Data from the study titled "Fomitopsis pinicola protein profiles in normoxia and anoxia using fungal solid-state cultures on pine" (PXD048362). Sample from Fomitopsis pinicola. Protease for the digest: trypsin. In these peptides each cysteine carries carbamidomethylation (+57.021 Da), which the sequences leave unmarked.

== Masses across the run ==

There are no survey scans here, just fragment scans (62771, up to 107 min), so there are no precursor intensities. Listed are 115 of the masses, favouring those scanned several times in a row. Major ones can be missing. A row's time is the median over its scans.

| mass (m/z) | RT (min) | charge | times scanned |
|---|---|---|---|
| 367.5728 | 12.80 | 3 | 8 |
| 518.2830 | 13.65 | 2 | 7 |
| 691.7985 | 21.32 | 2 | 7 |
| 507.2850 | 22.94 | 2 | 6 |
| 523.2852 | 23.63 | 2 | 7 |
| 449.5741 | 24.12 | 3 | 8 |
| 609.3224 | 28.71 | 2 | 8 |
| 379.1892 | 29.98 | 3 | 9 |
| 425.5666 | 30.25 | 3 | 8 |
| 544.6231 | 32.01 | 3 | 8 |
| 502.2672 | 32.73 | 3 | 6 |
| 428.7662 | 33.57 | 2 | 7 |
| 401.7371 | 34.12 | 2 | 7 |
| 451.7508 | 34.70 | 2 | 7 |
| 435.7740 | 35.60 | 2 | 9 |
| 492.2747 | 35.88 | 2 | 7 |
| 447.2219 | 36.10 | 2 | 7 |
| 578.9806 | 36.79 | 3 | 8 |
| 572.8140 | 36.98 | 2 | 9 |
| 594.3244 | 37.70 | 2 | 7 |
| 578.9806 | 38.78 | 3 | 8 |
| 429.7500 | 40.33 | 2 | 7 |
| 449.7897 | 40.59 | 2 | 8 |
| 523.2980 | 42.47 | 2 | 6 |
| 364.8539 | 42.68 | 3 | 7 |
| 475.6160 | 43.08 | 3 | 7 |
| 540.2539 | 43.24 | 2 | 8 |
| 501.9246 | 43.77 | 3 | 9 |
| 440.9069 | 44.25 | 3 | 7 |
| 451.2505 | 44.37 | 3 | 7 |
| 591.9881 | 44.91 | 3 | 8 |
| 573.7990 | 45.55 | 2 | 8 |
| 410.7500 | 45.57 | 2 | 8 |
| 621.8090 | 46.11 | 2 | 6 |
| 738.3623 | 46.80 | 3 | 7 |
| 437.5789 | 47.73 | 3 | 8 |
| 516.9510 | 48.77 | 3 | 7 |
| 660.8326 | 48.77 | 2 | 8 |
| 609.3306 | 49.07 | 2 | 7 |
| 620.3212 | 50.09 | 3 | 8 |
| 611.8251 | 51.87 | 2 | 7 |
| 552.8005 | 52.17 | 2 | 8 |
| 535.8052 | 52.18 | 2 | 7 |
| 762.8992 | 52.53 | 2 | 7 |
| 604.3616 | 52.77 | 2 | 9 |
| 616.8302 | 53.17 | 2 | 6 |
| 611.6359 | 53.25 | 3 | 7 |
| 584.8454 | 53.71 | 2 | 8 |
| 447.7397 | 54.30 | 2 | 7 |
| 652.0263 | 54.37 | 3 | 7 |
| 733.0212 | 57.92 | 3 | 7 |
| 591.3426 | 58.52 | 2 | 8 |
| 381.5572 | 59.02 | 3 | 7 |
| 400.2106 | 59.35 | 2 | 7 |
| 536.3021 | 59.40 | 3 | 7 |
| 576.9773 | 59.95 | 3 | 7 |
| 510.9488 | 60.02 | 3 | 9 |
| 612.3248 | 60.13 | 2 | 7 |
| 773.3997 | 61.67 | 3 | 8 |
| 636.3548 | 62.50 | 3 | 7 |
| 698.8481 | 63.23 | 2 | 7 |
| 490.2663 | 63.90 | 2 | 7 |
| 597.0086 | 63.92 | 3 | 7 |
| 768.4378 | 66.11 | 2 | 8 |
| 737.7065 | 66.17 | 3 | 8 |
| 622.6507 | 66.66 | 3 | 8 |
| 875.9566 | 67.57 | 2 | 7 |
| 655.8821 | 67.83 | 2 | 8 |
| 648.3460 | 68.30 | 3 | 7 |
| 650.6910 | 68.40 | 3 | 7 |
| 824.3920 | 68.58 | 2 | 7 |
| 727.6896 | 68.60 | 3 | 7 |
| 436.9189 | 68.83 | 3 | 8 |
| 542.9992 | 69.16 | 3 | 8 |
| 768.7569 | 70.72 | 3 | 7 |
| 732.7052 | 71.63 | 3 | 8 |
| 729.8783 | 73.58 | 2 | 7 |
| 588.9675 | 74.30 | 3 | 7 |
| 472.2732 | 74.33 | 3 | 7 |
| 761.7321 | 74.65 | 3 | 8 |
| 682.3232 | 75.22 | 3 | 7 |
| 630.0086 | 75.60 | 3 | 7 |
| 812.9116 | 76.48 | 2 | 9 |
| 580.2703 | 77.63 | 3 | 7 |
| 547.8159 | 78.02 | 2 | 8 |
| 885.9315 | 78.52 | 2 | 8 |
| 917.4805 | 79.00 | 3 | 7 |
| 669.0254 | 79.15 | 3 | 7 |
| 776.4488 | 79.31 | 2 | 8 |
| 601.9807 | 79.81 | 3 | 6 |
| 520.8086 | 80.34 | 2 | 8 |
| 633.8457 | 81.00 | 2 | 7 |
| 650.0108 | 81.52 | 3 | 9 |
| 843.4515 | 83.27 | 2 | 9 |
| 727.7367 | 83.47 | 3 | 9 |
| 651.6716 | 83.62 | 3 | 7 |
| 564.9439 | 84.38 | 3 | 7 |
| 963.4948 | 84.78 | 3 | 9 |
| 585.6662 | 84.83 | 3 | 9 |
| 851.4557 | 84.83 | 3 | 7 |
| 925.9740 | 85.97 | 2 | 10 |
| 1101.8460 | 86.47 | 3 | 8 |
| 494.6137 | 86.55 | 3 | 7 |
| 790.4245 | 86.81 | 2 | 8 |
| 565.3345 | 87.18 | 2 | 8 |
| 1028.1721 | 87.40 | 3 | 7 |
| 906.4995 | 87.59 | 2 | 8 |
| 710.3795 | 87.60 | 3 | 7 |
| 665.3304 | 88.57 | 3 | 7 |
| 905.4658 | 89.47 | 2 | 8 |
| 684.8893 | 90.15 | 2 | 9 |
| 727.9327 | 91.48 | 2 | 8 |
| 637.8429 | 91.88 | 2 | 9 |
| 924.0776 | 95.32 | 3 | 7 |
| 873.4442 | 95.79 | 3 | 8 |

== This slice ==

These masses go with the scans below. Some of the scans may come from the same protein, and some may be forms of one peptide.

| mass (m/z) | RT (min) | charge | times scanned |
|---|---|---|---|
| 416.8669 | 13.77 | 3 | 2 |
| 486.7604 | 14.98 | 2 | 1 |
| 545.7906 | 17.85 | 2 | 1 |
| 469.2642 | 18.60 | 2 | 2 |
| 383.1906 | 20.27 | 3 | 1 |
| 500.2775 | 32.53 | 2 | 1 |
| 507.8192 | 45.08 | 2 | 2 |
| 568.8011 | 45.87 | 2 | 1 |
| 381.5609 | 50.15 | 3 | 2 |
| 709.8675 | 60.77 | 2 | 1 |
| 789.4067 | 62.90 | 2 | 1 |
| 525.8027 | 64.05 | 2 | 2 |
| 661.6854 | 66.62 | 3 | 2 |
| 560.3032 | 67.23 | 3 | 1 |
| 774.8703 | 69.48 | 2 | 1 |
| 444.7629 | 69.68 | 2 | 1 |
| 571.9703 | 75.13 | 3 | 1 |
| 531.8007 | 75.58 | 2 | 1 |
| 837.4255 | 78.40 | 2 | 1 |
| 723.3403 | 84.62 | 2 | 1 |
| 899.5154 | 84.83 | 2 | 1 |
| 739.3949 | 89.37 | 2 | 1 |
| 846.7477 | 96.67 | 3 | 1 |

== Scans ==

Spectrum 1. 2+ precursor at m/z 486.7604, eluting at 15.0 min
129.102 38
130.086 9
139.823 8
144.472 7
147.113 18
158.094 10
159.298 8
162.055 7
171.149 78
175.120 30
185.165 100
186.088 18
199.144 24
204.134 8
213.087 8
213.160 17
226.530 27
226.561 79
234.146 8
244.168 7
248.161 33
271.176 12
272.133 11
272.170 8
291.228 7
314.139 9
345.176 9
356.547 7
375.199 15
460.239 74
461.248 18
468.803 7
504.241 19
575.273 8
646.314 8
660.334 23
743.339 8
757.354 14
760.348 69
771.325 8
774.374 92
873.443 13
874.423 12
Peptide candidates:
#1 VVNGVEAER	near certain
Source protein: Fatty acid synthase subunit alpha (FOMPIDRAFT_96274, S8EEG1, Fomitopsis schrenkii)
Fragment ions:
mz,ion
175.120,y_1
375.199,y_3
504.241,y_4
660.334,y_6
774.374,y_7
873.443,y_8
199.144,b_2
158.094,y_1-17
757.354,y_7-17
171.149,a_2

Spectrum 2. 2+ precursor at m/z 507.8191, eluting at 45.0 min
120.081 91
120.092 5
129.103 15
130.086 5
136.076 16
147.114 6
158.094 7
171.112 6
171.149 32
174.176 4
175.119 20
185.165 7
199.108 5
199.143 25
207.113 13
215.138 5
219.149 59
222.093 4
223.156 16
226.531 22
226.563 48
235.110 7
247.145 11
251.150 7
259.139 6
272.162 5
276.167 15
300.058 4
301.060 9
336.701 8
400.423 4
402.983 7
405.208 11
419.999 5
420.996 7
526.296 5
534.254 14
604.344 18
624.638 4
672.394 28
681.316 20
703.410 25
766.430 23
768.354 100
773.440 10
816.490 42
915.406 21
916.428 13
Peptide candidates:
#1 VVIVTNLTR	near certain
Source protein: RRM domain-containing protein (DAEQUDRAFT_807449, A0A165U2B9, Daedalea quercina)
Fragment ions:
mz,ion
175.119,y_1
276.167,y_2
604.344,y_5
703.410,y_6
816.490,y_7
199.143,b_2
158.094,y_1-17
259.139,y_2-17
171.149,a_2
Apparently also in the isolation window: VFSFEETR, 2+, precursor 507.75. Ions: b_2 247.145, y_3 405.208, y_4 534.254, y_5 681.316, y_6 768.354

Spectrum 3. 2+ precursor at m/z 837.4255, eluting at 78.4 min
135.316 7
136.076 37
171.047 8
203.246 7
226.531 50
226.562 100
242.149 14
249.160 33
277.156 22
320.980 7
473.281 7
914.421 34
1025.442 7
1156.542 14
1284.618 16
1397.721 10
Peptide candidates:
#1 YLLGALEPSAYDAYK	very likely
Source protein: Fatty acid synthase subunit alpha (FOMPIDRAFT_96274, S8EEG1, Fomitopsis schrenkii)
Fragment ions:
mz,ion
914.421,y_8
1156.542,y_10
1284.618,y_12
1397.721,y_13
277.156,b_2
1025.442,y_9-18
249.160,a_2
242.149,internal LGA
136.076,imm Y

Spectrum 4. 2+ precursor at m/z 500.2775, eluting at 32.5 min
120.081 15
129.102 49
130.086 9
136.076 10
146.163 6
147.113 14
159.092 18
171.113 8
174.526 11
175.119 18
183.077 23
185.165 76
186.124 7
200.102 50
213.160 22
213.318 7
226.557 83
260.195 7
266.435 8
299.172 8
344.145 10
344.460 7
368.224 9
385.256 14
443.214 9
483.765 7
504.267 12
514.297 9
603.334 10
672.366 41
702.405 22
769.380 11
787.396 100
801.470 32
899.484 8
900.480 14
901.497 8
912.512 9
Peptide candidates:
#1 VLDGTEPLR	near certain
Source protein: Fatty acid synthase subunit alpha (FOMPIDRAFT_96274, S8EEG1, Fomitopsis schrenkii)
Fragment ions:
mz,ion
175.119,y_1
385.256,y_3
514.297,y_4
672.366,y_6
787.396,y_7
900.480,y_8
213.160,b_2
299.172,y_5-18^2
769.380,y_7-18
185.165,a_2
Apparently also in the isolation window: AQVVVDEIK, 2+, precursor 500.79. Ions: y_1 147.113, b_2 200.102, y_2 260.195, y_4 504.267, y_5 603.334, y_6 702.405, y_7 801.470

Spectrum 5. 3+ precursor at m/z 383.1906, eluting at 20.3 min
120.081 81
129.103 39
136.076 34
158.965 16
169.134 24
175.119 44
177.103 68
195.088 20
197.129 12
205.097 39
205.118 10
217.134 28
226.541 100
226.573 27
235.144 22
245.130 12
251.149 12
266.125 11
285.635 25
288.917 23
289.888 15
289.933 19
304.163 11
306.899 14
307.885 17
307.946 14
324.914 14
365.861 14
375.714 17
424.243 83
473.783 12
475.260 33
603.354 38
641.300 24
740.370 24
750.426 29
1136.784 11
Peptide candidates:
#1 LMYVAHEER	near certain
Source protein: Fatty acid synthase subunit alpha (FOMPIDRAFT_96274, S8EEG1, Fomitopsis schrenkii)
Fragment ions:
mz,ion
175.119,y_1
304.163,y_2
285.635,y_4^2
641.300,y_5
740.370,y_6
245.130,b_2
217.134,a_2
136.076,imm Y

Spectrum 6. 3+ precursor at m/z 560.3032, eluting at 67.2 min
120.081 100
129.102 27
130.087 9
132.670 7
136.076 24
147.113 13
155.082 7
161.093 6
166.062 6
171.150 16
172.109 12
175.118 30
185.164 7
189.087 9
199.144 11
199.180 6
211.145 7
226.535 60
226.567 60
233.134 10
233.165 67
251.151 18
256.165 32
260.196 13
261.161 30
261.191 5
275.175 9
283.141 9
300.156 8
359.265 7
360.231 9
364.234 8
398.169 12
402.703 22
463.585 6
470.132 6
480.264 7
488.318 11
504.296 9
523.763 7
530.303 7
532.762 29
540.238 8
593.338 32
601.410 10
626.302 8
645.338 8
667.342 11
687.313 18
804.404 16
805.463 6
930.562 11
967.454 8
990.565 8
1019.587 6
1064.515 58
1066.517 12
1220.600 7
Peptide candidates:
#1 FLVVGVPYHSEYLR	near certain
Source protein: Fatty acid synthase subunit alpha (FOMPIDRAFT_96274, S8EEG1, Fomitopsis schrenkii)
Fragment ions:
mz,ion
175.118,y_1
667.342,y_5
804.404,y_6
402.703,y_6^2
967.454,y_7
1064.515,y_8
532.762,y_8^2
1220.600,y_10
261.161,b_2
360.231,b_3
523.763,y_8-18^2
233.165,a_2
171.150,internal VV-28
199.144,internal VV
256.165,internal VVG
120.081,imm F
136.076,imm Y
Apparently also in the isolation window: IHISAAPGQDALFVIK, 3+, precursor 560.65. Ions: y_1 147.113, b_2 251.151, y_2 260.196, y_3 359.265, b_3 364.234, b_6 593.338, y_9 990.565

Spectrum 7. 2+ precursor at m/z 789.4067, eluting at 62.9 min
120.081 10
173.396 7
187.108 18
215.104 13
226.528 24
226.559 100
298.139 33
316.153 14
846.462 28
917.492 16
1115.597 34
Peptide candidates:
#1 DVTFPTAPSTEITAK	very likely
Source protein: Fatty acid synthase subunit alpha (FOMPIDRAFT_96274, S8EEG1, Fomitopsis schrenkii)
Fragment ions:
mz,ion
846.462,y_8
917.492,y_9
1115.597,y_11
215.104,b_2
316.153,b_3
298.139,b_3-18
187.108,a_2
120.081,imm F

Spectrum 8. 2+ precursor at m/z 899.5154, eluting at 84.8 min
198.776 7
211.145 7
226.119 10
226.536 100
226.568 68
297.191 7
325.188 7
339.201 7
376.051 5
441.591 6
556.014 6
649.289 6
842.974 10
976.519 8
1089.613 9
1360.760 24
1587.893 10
Peptide candidates:
#1 IPAGVGLTLNSLYINPR	very likely
Source protein: Fatty acid synthase subunit alpha (FOMPIDRAFT_96274, S8EEG1, Fomitopsis schrenkii)
Fragment ions:
mz,ion
976.519,y_8
1089.613,y_9
1360.760,y_12
1587.893,y_15
842.974,y_16^2
211.145,b_2
339.201,b_4
226.119,internal PAG
325.188,internal INP

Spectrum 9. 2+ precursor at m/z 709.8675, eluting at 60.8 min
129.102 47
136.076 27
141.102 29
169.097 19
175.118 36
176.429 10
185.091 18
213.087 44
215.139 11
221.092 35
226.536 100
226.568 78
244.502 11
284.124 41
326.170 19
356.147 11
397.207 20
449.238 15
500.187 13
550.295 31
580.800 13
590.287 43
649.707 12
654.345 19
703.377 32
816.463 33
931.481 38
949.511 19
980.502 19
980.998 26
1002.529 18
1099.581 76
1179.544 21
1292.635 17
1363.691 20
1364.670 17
Peptide candidates:
#1 YGVPADIIAQTDR	near certain
Source protein: Fatty acid synthase subunit alpha (FOMPIDRAFT_96274, S8EEG1, Fomitopsis schrenkii)
Fragment ions:
mz,ion
175.118,y_1
590.287,y_5
703.377,y_6
816.463,y_7
931.481,y_8
1002.529,y_9
1099.581,y_10
550.295,y_10^2
221.092,b_2
284.124,internal PAD
397.207,internal PADI
136.076,imm Y

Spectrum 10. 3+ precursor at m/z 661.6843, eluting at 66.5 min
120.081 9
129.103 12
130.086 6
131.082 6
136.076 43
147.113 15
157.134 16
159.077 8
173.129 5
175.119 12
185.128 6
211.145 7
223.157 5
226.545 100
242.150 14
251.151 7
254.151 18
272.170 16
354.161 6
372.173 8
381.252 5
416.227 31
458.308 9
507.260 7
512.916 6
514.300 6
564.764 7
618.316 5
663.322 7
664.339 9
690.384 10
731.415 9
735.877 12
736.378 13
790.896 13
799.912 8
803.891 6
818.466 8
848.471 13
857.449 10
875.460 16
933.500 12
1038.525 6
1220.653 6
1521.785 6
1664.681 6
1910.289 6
Peptide candidates:
#1 ASILQSYSSLDKPAEFVK	very likely
Source protein: Fatty acid synthase subunit alpha (FOMPIDRAFT_96274, S8EEG1, Fomitopsis schrenkii)
Fragment ions:
mz,ion
147.113,y_1
690.384,y_6
933.500,y_8
1220.653,y_11
735.877,y_13^2
799.912,y_14^2
159.077,b_2
129.103,y_1-18
130.086,y_1-17
790.896,y_14-18^2
254.151,b_3-18
131.082,a_2
120.081,imm F
136.076,imm Y
736.378,y_13^2 M+1

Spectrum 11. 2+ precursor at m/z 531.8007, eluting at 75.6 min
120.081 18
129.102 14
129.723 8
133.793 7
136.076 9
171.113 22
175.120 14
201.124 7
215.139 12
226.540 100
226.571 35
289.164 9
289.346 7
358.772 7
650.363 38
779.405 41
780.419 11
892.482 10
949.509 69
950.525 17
Peptide candidates:
#1 IGLETLFNR	near certain
Source protein: Fatty acid synthase subunit alpha (FOMPIDRAFT_96274, S8EEG1, Fomitopsis schrenkii)
Fragment ions:
mz,ion
175.120,y_1
289.164,y_2
650.363,y_5
779.405,y_6
892.482,y_7
949.509,y_8
171.113,b_2
215.139,internal TL
120.081,imm F

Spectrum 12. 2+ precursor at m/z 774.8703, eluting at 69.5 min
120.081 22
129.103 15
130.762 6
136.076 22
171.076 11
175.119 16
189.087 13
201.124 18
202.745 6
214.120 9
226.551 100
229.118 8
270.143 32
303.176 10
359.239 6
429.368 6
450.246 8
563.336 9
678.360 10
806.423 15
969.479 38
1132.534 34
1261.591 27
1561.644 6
Peptide candidates:
#1 STVEYYQDIFQR	near certain
Source protein: Fatty acid synthase subunit alpha (FOMPIDRAFT_96274, S8EEG1, Fomitopsis schrenkii)
Fragment ions:
mz,ion
175.119,y_1
303.176,y_2
450.246,y_3
563.336,y_4
678.360,y_5
806.423,y_6
969.479,y_7
1132.534,y_8
1261.591,y_9
189.087,b_2
171.076,b_2-18
270.143,b_3-18
201.124,internal TV
229.118,internal VE
120.081,imm F
136.076,imm Y

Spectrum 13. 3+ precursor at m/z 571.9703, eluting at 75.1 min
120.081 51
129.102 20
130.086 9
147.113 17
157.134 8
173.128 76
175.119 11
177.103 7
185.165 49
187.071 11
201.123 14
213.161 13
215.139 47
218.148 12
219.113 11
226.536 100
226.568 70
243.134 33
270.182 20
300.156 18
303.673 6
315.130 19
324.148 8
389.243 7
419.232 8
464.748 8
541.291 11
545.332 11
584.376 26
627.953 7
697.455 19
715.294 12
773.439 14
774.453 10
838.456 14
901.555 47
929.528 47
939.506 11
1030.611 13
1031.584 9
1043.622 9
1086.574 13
Peptide candidates:
#1 SLGEQIFTSPLHWAK	near certain
Source protein: Fatty acid synthase subunit alpha (FOMPIDRAFT_96274, S8EEG1, Fomitopsis schrenkii)
Fragment ions:
mz,ion
147.113,y_1
218.148,y_2
541.291,y_4
838.456,y_7
939.506,y_8
1086.574,y_9
201.123,b_2
129.102,y_1-18
130.086,y_1-17
173.128,a_2
315.130,internal GEQ
120.081,imm F
Apparently also in the isolation window: LEGFLGPLVAK, 2+, precursor 572.34. Ions: b_2 243.134, b_3 300.156, y_6 584.376, y_7 697.455, y_9 901.555

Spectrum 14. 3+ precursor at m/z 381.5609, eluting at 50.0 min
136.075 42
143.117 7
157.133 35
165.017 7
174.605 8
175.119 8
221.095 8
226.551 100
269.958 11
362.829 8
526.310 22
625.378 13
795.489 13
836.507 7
Peptide candidates:
#1 ALYGLVTHLR	very likely
Source protein: Fatty acid synthase subunit alpha (FOMPIDRAFT_96274, S8EEG1, Fomitopsis schrenkii)
Fragment ions:
mz,ion
175.119,y_1
526.310,y_4
625.378,y_5
795.489,y_7
157.133,a_2
136.075,imm Y

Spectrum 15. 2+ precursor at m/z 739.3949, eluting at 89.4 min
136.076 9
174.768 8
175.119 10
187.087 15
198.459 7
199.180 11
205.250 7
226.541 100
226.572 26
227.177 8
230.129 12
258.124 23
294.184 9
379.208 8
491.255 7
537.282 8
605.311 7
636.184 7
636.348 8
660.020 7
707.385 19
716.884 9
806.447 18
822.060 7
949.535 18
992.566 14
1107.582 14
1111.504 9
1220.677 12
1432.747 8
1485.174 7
Peptide candidates:
#1 AWLDSVVAVYAQR	near certain
Source protein: Fatty acid synthase subunit alpha (FOMPIDRAFT_96274, S8EEG1, Fomitopsis schrenkii)
Fragment ions:
mz,ion
175.119,y_1
537.282,y_4
636.348,y_5
707.385,y_6
806.447,y_7
992.566,y_9
1107.582,y_10
1220.677,y_11
258.124,b_2
230.129,a_2
136.076,imm Y

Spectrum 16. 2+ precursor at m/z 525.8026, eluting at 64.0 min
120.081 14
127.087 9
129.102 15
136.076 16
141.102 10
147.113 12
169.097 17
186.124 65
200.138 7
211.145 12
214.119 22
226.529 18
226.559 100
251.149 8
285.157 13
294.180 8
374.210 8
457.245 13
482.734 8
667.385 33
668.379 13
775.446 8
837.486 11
Peptide candidates:
#1 NVAVPLYFK	near certain
Source protein: Fatty acid synthase subunit alpha (FOMPIDRAFT_96274, S8EEG1, Fomitopsis schrenkii)
Fragment ions:
mz,ion
147.113,y_1
294.180,y_2
457.245,y_3
667.385,y_5
837.486,y_7
214.119,b_2
285.157,b_3
129.102,y_1-18
186.124,a_2
211.145,internal PL
374.210,internal PLY
120.081,imm F
136.076,imm Y

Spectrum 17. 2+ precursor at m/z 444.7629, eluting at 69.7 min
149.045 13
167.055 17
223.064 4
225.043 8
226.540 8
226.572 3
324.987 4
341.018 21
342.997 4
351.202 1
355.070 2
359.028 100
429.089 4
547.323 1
Peptide candidates:
#1 IDLPVFGK	very likely
Source protein: RRM domain-containing protein (DAEQUDRAFT_807449, A0A165U2B9, Daedalea quercina)
Fragment ions:
mz,ion
351.202,y_3
547.323,y_5

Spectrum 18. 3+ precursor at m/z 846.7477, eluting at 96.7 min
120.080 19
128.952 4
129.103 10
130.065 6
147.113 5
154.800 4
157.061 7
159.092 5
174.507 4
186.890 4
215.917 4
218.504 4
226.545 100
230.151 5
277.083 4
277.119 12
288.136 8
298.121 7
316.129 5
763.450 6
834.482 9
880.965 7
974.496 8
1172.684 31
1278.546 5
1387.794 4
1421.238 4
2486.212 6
Peptide candidates:
#1 EWFEWDDETKPLQAGTGLIFR	very likely
Source protein: Fatty acid synthase subunit alpha (FOMPIDRAFT_96274, S8EEG1, Fomitopsis schrenkii)
Fragment ions:
mz,ion
763.450,y_7
834.482,y_8
1172.684,y_11
880.965,y_16^2
316.129,b_2
298.121,b_2-18
288.136,a_2
120.080,imm F
159.092,imm W

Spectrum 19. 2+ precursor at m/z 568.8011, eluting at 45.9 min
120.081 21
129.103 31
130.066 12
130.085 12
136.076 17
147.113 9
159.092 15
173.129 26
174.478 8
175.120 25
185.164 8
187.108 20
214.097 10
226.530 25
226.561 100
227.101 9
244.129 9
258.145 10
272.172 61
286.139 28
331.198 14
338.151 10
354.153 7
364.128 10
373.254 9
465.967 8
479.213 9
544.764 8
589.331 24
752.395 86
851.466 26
Peptide candidates:
#1 GDIVYSEVVR	near certain
Source protein: Fatty acid synthase subunit alpha (FOMPIDRAFT_96274, S8EEG1, Fomitopsis schrenkii)
Fragment ions:
mz,ion
175.120,y_1
373.254,y_3
589.331,y_5
752.395,y_6
851.466,y_7
286.139,b_3
258.145,a_3
479.213,internal VYSE
136.076,imm Y

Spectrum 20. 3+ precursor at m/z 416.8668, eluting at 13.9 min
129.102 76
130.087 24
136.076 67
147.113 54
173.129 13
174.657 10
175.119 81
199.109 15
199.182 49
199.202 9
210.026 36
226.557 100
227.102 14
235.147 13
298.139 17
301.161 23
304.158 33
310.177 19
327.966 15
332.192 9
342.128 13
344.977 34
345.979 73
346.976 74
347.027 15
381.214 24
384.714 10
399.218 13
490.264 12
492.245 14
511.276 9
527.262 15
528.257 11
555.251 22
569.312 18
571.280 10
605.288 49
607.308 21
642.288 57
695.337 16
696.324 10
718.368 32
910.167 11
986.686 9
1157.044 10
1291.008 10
Peptide candidates:
#1 SGRPEDPEAYK	near certain
Source protein: AB hydrolase-1 domain-containing protein (FOMPIDRAFT_1050053, S8E5K1, Fomitopsis schrenkii)
Fragment ions:
mz,ion
147.113,y_1
310.177,y_2
381.214,y_3
607.308,y_5
304.158,y_5^2
301.161,b_3
527.262,b_5
642.288,b_6
129.102,y_1-18
130.087,y_1-17
492.245,y_4-18
298.139,internal PEA
342.128,internal PED
136.076,imm Y

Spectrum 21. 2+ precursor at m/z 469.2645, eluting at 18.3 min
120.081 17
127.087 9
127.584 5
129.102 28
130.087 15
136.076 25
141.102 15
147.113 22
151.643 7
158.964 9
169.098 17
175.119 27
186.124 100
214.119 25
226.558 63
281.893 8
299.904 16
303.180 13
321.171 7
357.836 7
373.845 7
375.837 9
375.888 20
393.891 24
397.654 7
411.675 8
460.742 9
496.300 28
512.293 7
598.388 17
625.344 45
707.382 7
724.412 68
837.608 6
Peptide candidates:
#1 NVVEAHLR	likely
Source protein: RRM domain-containing protein (DAEQUDRAFT_807449, A0A165U2B9, Daedalea quercina), if the peptide is right
Fragment ions:
mz,ion
175.119,y_1
496.300,y_4
625.344,y_5
724.412,y_6
214.119,b_2
707.382,y_6-17
186.124,a_2

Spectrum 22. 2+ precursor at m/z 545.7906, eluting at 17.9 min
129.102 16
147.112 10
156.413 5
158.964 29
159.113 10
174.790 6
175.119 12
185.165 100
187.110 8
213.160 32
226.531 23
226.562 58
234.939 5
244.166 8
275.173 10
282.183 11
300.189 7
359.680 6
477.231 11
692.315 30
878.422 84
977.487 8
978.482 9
Peptide candidates:
#1 IVSVTNSDAGK	near certain
Source protein: Fatty acid synthase subunit alpha (FOMPIDRAFT_96274, S8EEG1, Fomitopsis schrenkii)
Fragment ions:
mz,ion
147.112,y_1
275.173,y_3
477.231,y_5
692.315,y_7
878.422,y_9
977.487,y_10
213.160,b_2
300.189,b_3
129.102,y_1-18
187.110,y_2-17
282.183,b_3-18
185.165,a_2

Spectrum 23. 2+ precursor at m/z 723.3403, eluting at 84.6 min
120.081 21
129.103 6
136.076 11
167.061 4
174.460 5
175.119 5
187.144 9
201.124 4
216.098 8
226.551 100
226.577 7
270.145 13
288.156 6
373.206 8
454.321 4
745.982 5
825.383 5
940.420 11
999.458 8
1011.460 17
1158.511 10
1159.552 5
Peptide candidates:
#1 SSLFADDFASVMR	very likely
Source protein: AB hydrolase-1 domain-containing protein (FOMPIDRAFT_1050053, S8E5K1, Fomitopsis schrenkii)
Fragment ions:
mz,ion
175.119,y_1
825.383,y_7
940.420,y_8
1011.460,y_9
1158.511,y_10
288.156,b_3
270.145,b_3-18
120.081,imm F

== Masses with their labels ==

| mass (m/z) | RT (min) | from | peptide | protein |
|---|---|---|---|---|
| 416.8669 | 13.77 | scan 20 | SGRPEDPEAYK | AB hydrolase-1 domain-containing protein (S8E5K1) |
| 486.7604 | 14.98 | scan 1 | VVNGVEAER | Fatty acid synthase subunit alpha (S8EEG1) |
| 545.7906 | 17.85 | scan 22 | IVSVTNSDAGK | Fatty acid synthase subunit alpha (S8EEG1) |
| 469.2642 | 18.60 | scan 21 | NVVEAHLR (uncertain) | RRM domain-containing protein (A0A165U2B9), if the peptide is right |
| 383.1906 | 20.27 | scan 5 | LMYVAHEER | Fatty acid synthase subunit alpha (S8EEG1) |
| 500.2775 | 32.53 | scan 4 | VLDGTEPLR | Fatty acid synthase subunit alpha (S8EEG1) |
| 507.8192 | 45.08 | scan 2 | VVIVTNLTR | RRM domain-containing protein (A0A165U2B9) |
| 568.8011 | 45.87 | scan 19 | GDIVYSEVVR | Fatty acid synthase subunit alpha (S8EEG1) |
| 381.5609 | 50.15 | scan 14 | ALYGLVTHLR | Fatty acid synthase subunit alpha (S8EEG1) |
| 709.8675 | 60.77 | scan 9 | YGVPADIIAQTDR | Fatty acid synthase subunit alpha (S8EEG1) |
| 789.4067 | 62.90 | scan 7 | DVTFPTAPSTEITAK | Fatty acid synthase subunit alpha (S8EEG1) |
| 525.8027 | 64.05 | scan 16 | NVAVPLYFK | Fatty acid synthase subunit alpha (S8EEG1) |
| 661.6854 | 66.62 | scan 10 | ASILQSYSSLDKPAEFVK | Fatty acid synthase subunit alpha (S8EEG1) |
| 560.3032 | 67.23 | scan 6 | FLVVGVPYHSEYLR | Fatty acid synthase subunit alpha (S8EEG1) |
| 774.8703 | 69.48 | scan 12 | STVEYYQDIFQR | Fatty acid synthase subunit alpha (S8EEG1) |
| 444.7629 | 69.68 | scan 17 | IDLPVFGK | RRM domain-containing protein (A0A165U2B9) |
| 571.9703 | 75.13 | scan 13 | SLGEQIFTSPLHWAK | Fatty acid synthase subunit alpha (S8EEG1) |
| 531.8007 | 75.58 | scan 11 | IGLETLFNR | Fatty acid synthase subunit alpha (S8EEG1) |
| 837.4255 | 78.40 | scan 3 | YLLGALEPSAYDAYK | Fatty acid synthase subunit alpha (S8EEG1) |
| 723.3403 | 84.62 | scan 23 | SSLFADDFASVMR | AB hydrolase-1 domain-containing protein (S8E5K1) |
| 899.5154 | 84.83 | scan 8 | IPAGVGLTLNSLYINPR | Fatty acid synthase subunit alpha (S8EEG1) |
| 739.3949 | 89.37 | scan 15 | AWLDSVVAVYAQR | Fatty acid synthase subunit alpha (S8EEG1) |
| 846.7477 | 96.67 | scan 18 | EWFEWDDETKPLQAGTGLIFR | Fatty acid synthase subunit alpha (S8EEG1) |

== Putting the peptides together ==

- Scans 1, 3, 4, 5, 6, 7, 8, 9, 10, 11, 12, 13, 14, 15, 16, 18, 19 and 22: 18 peptides of Fatty acid synthase subunit alpha (FOMPIDRAFT_96274, S8EEG1, Fomitopsis schrenkii). These scans cover residues 384-393, 419-432, 477-491, 633-649, 927-935, 965-982, 1240-1248, 1369-1377, 1388-1398, 1458-1478, 2350-2362, 2554-2578, 2757-2768, 2883-2891, 3006-3014, 3235-3247 and 3697-3711 of its 3919 residues.
- Scans 2 and 17: 2 peptides of RRM domain-containing protein (DAEQUDRAFT_807449, A0A165U2B9, Daedalea quercina). These scans cover residues 33-41 and 61-68 of its 252 residues. Scan 21 may belong here too.
- Scans 20 and 23: 2 peptides of AB hydrolase-1 domain-containing protein (FOMPIDRAFT_1050053, S8E5K1, Fomitopsis schrenkii). These scans cover residues 70-93 of its 289 residues.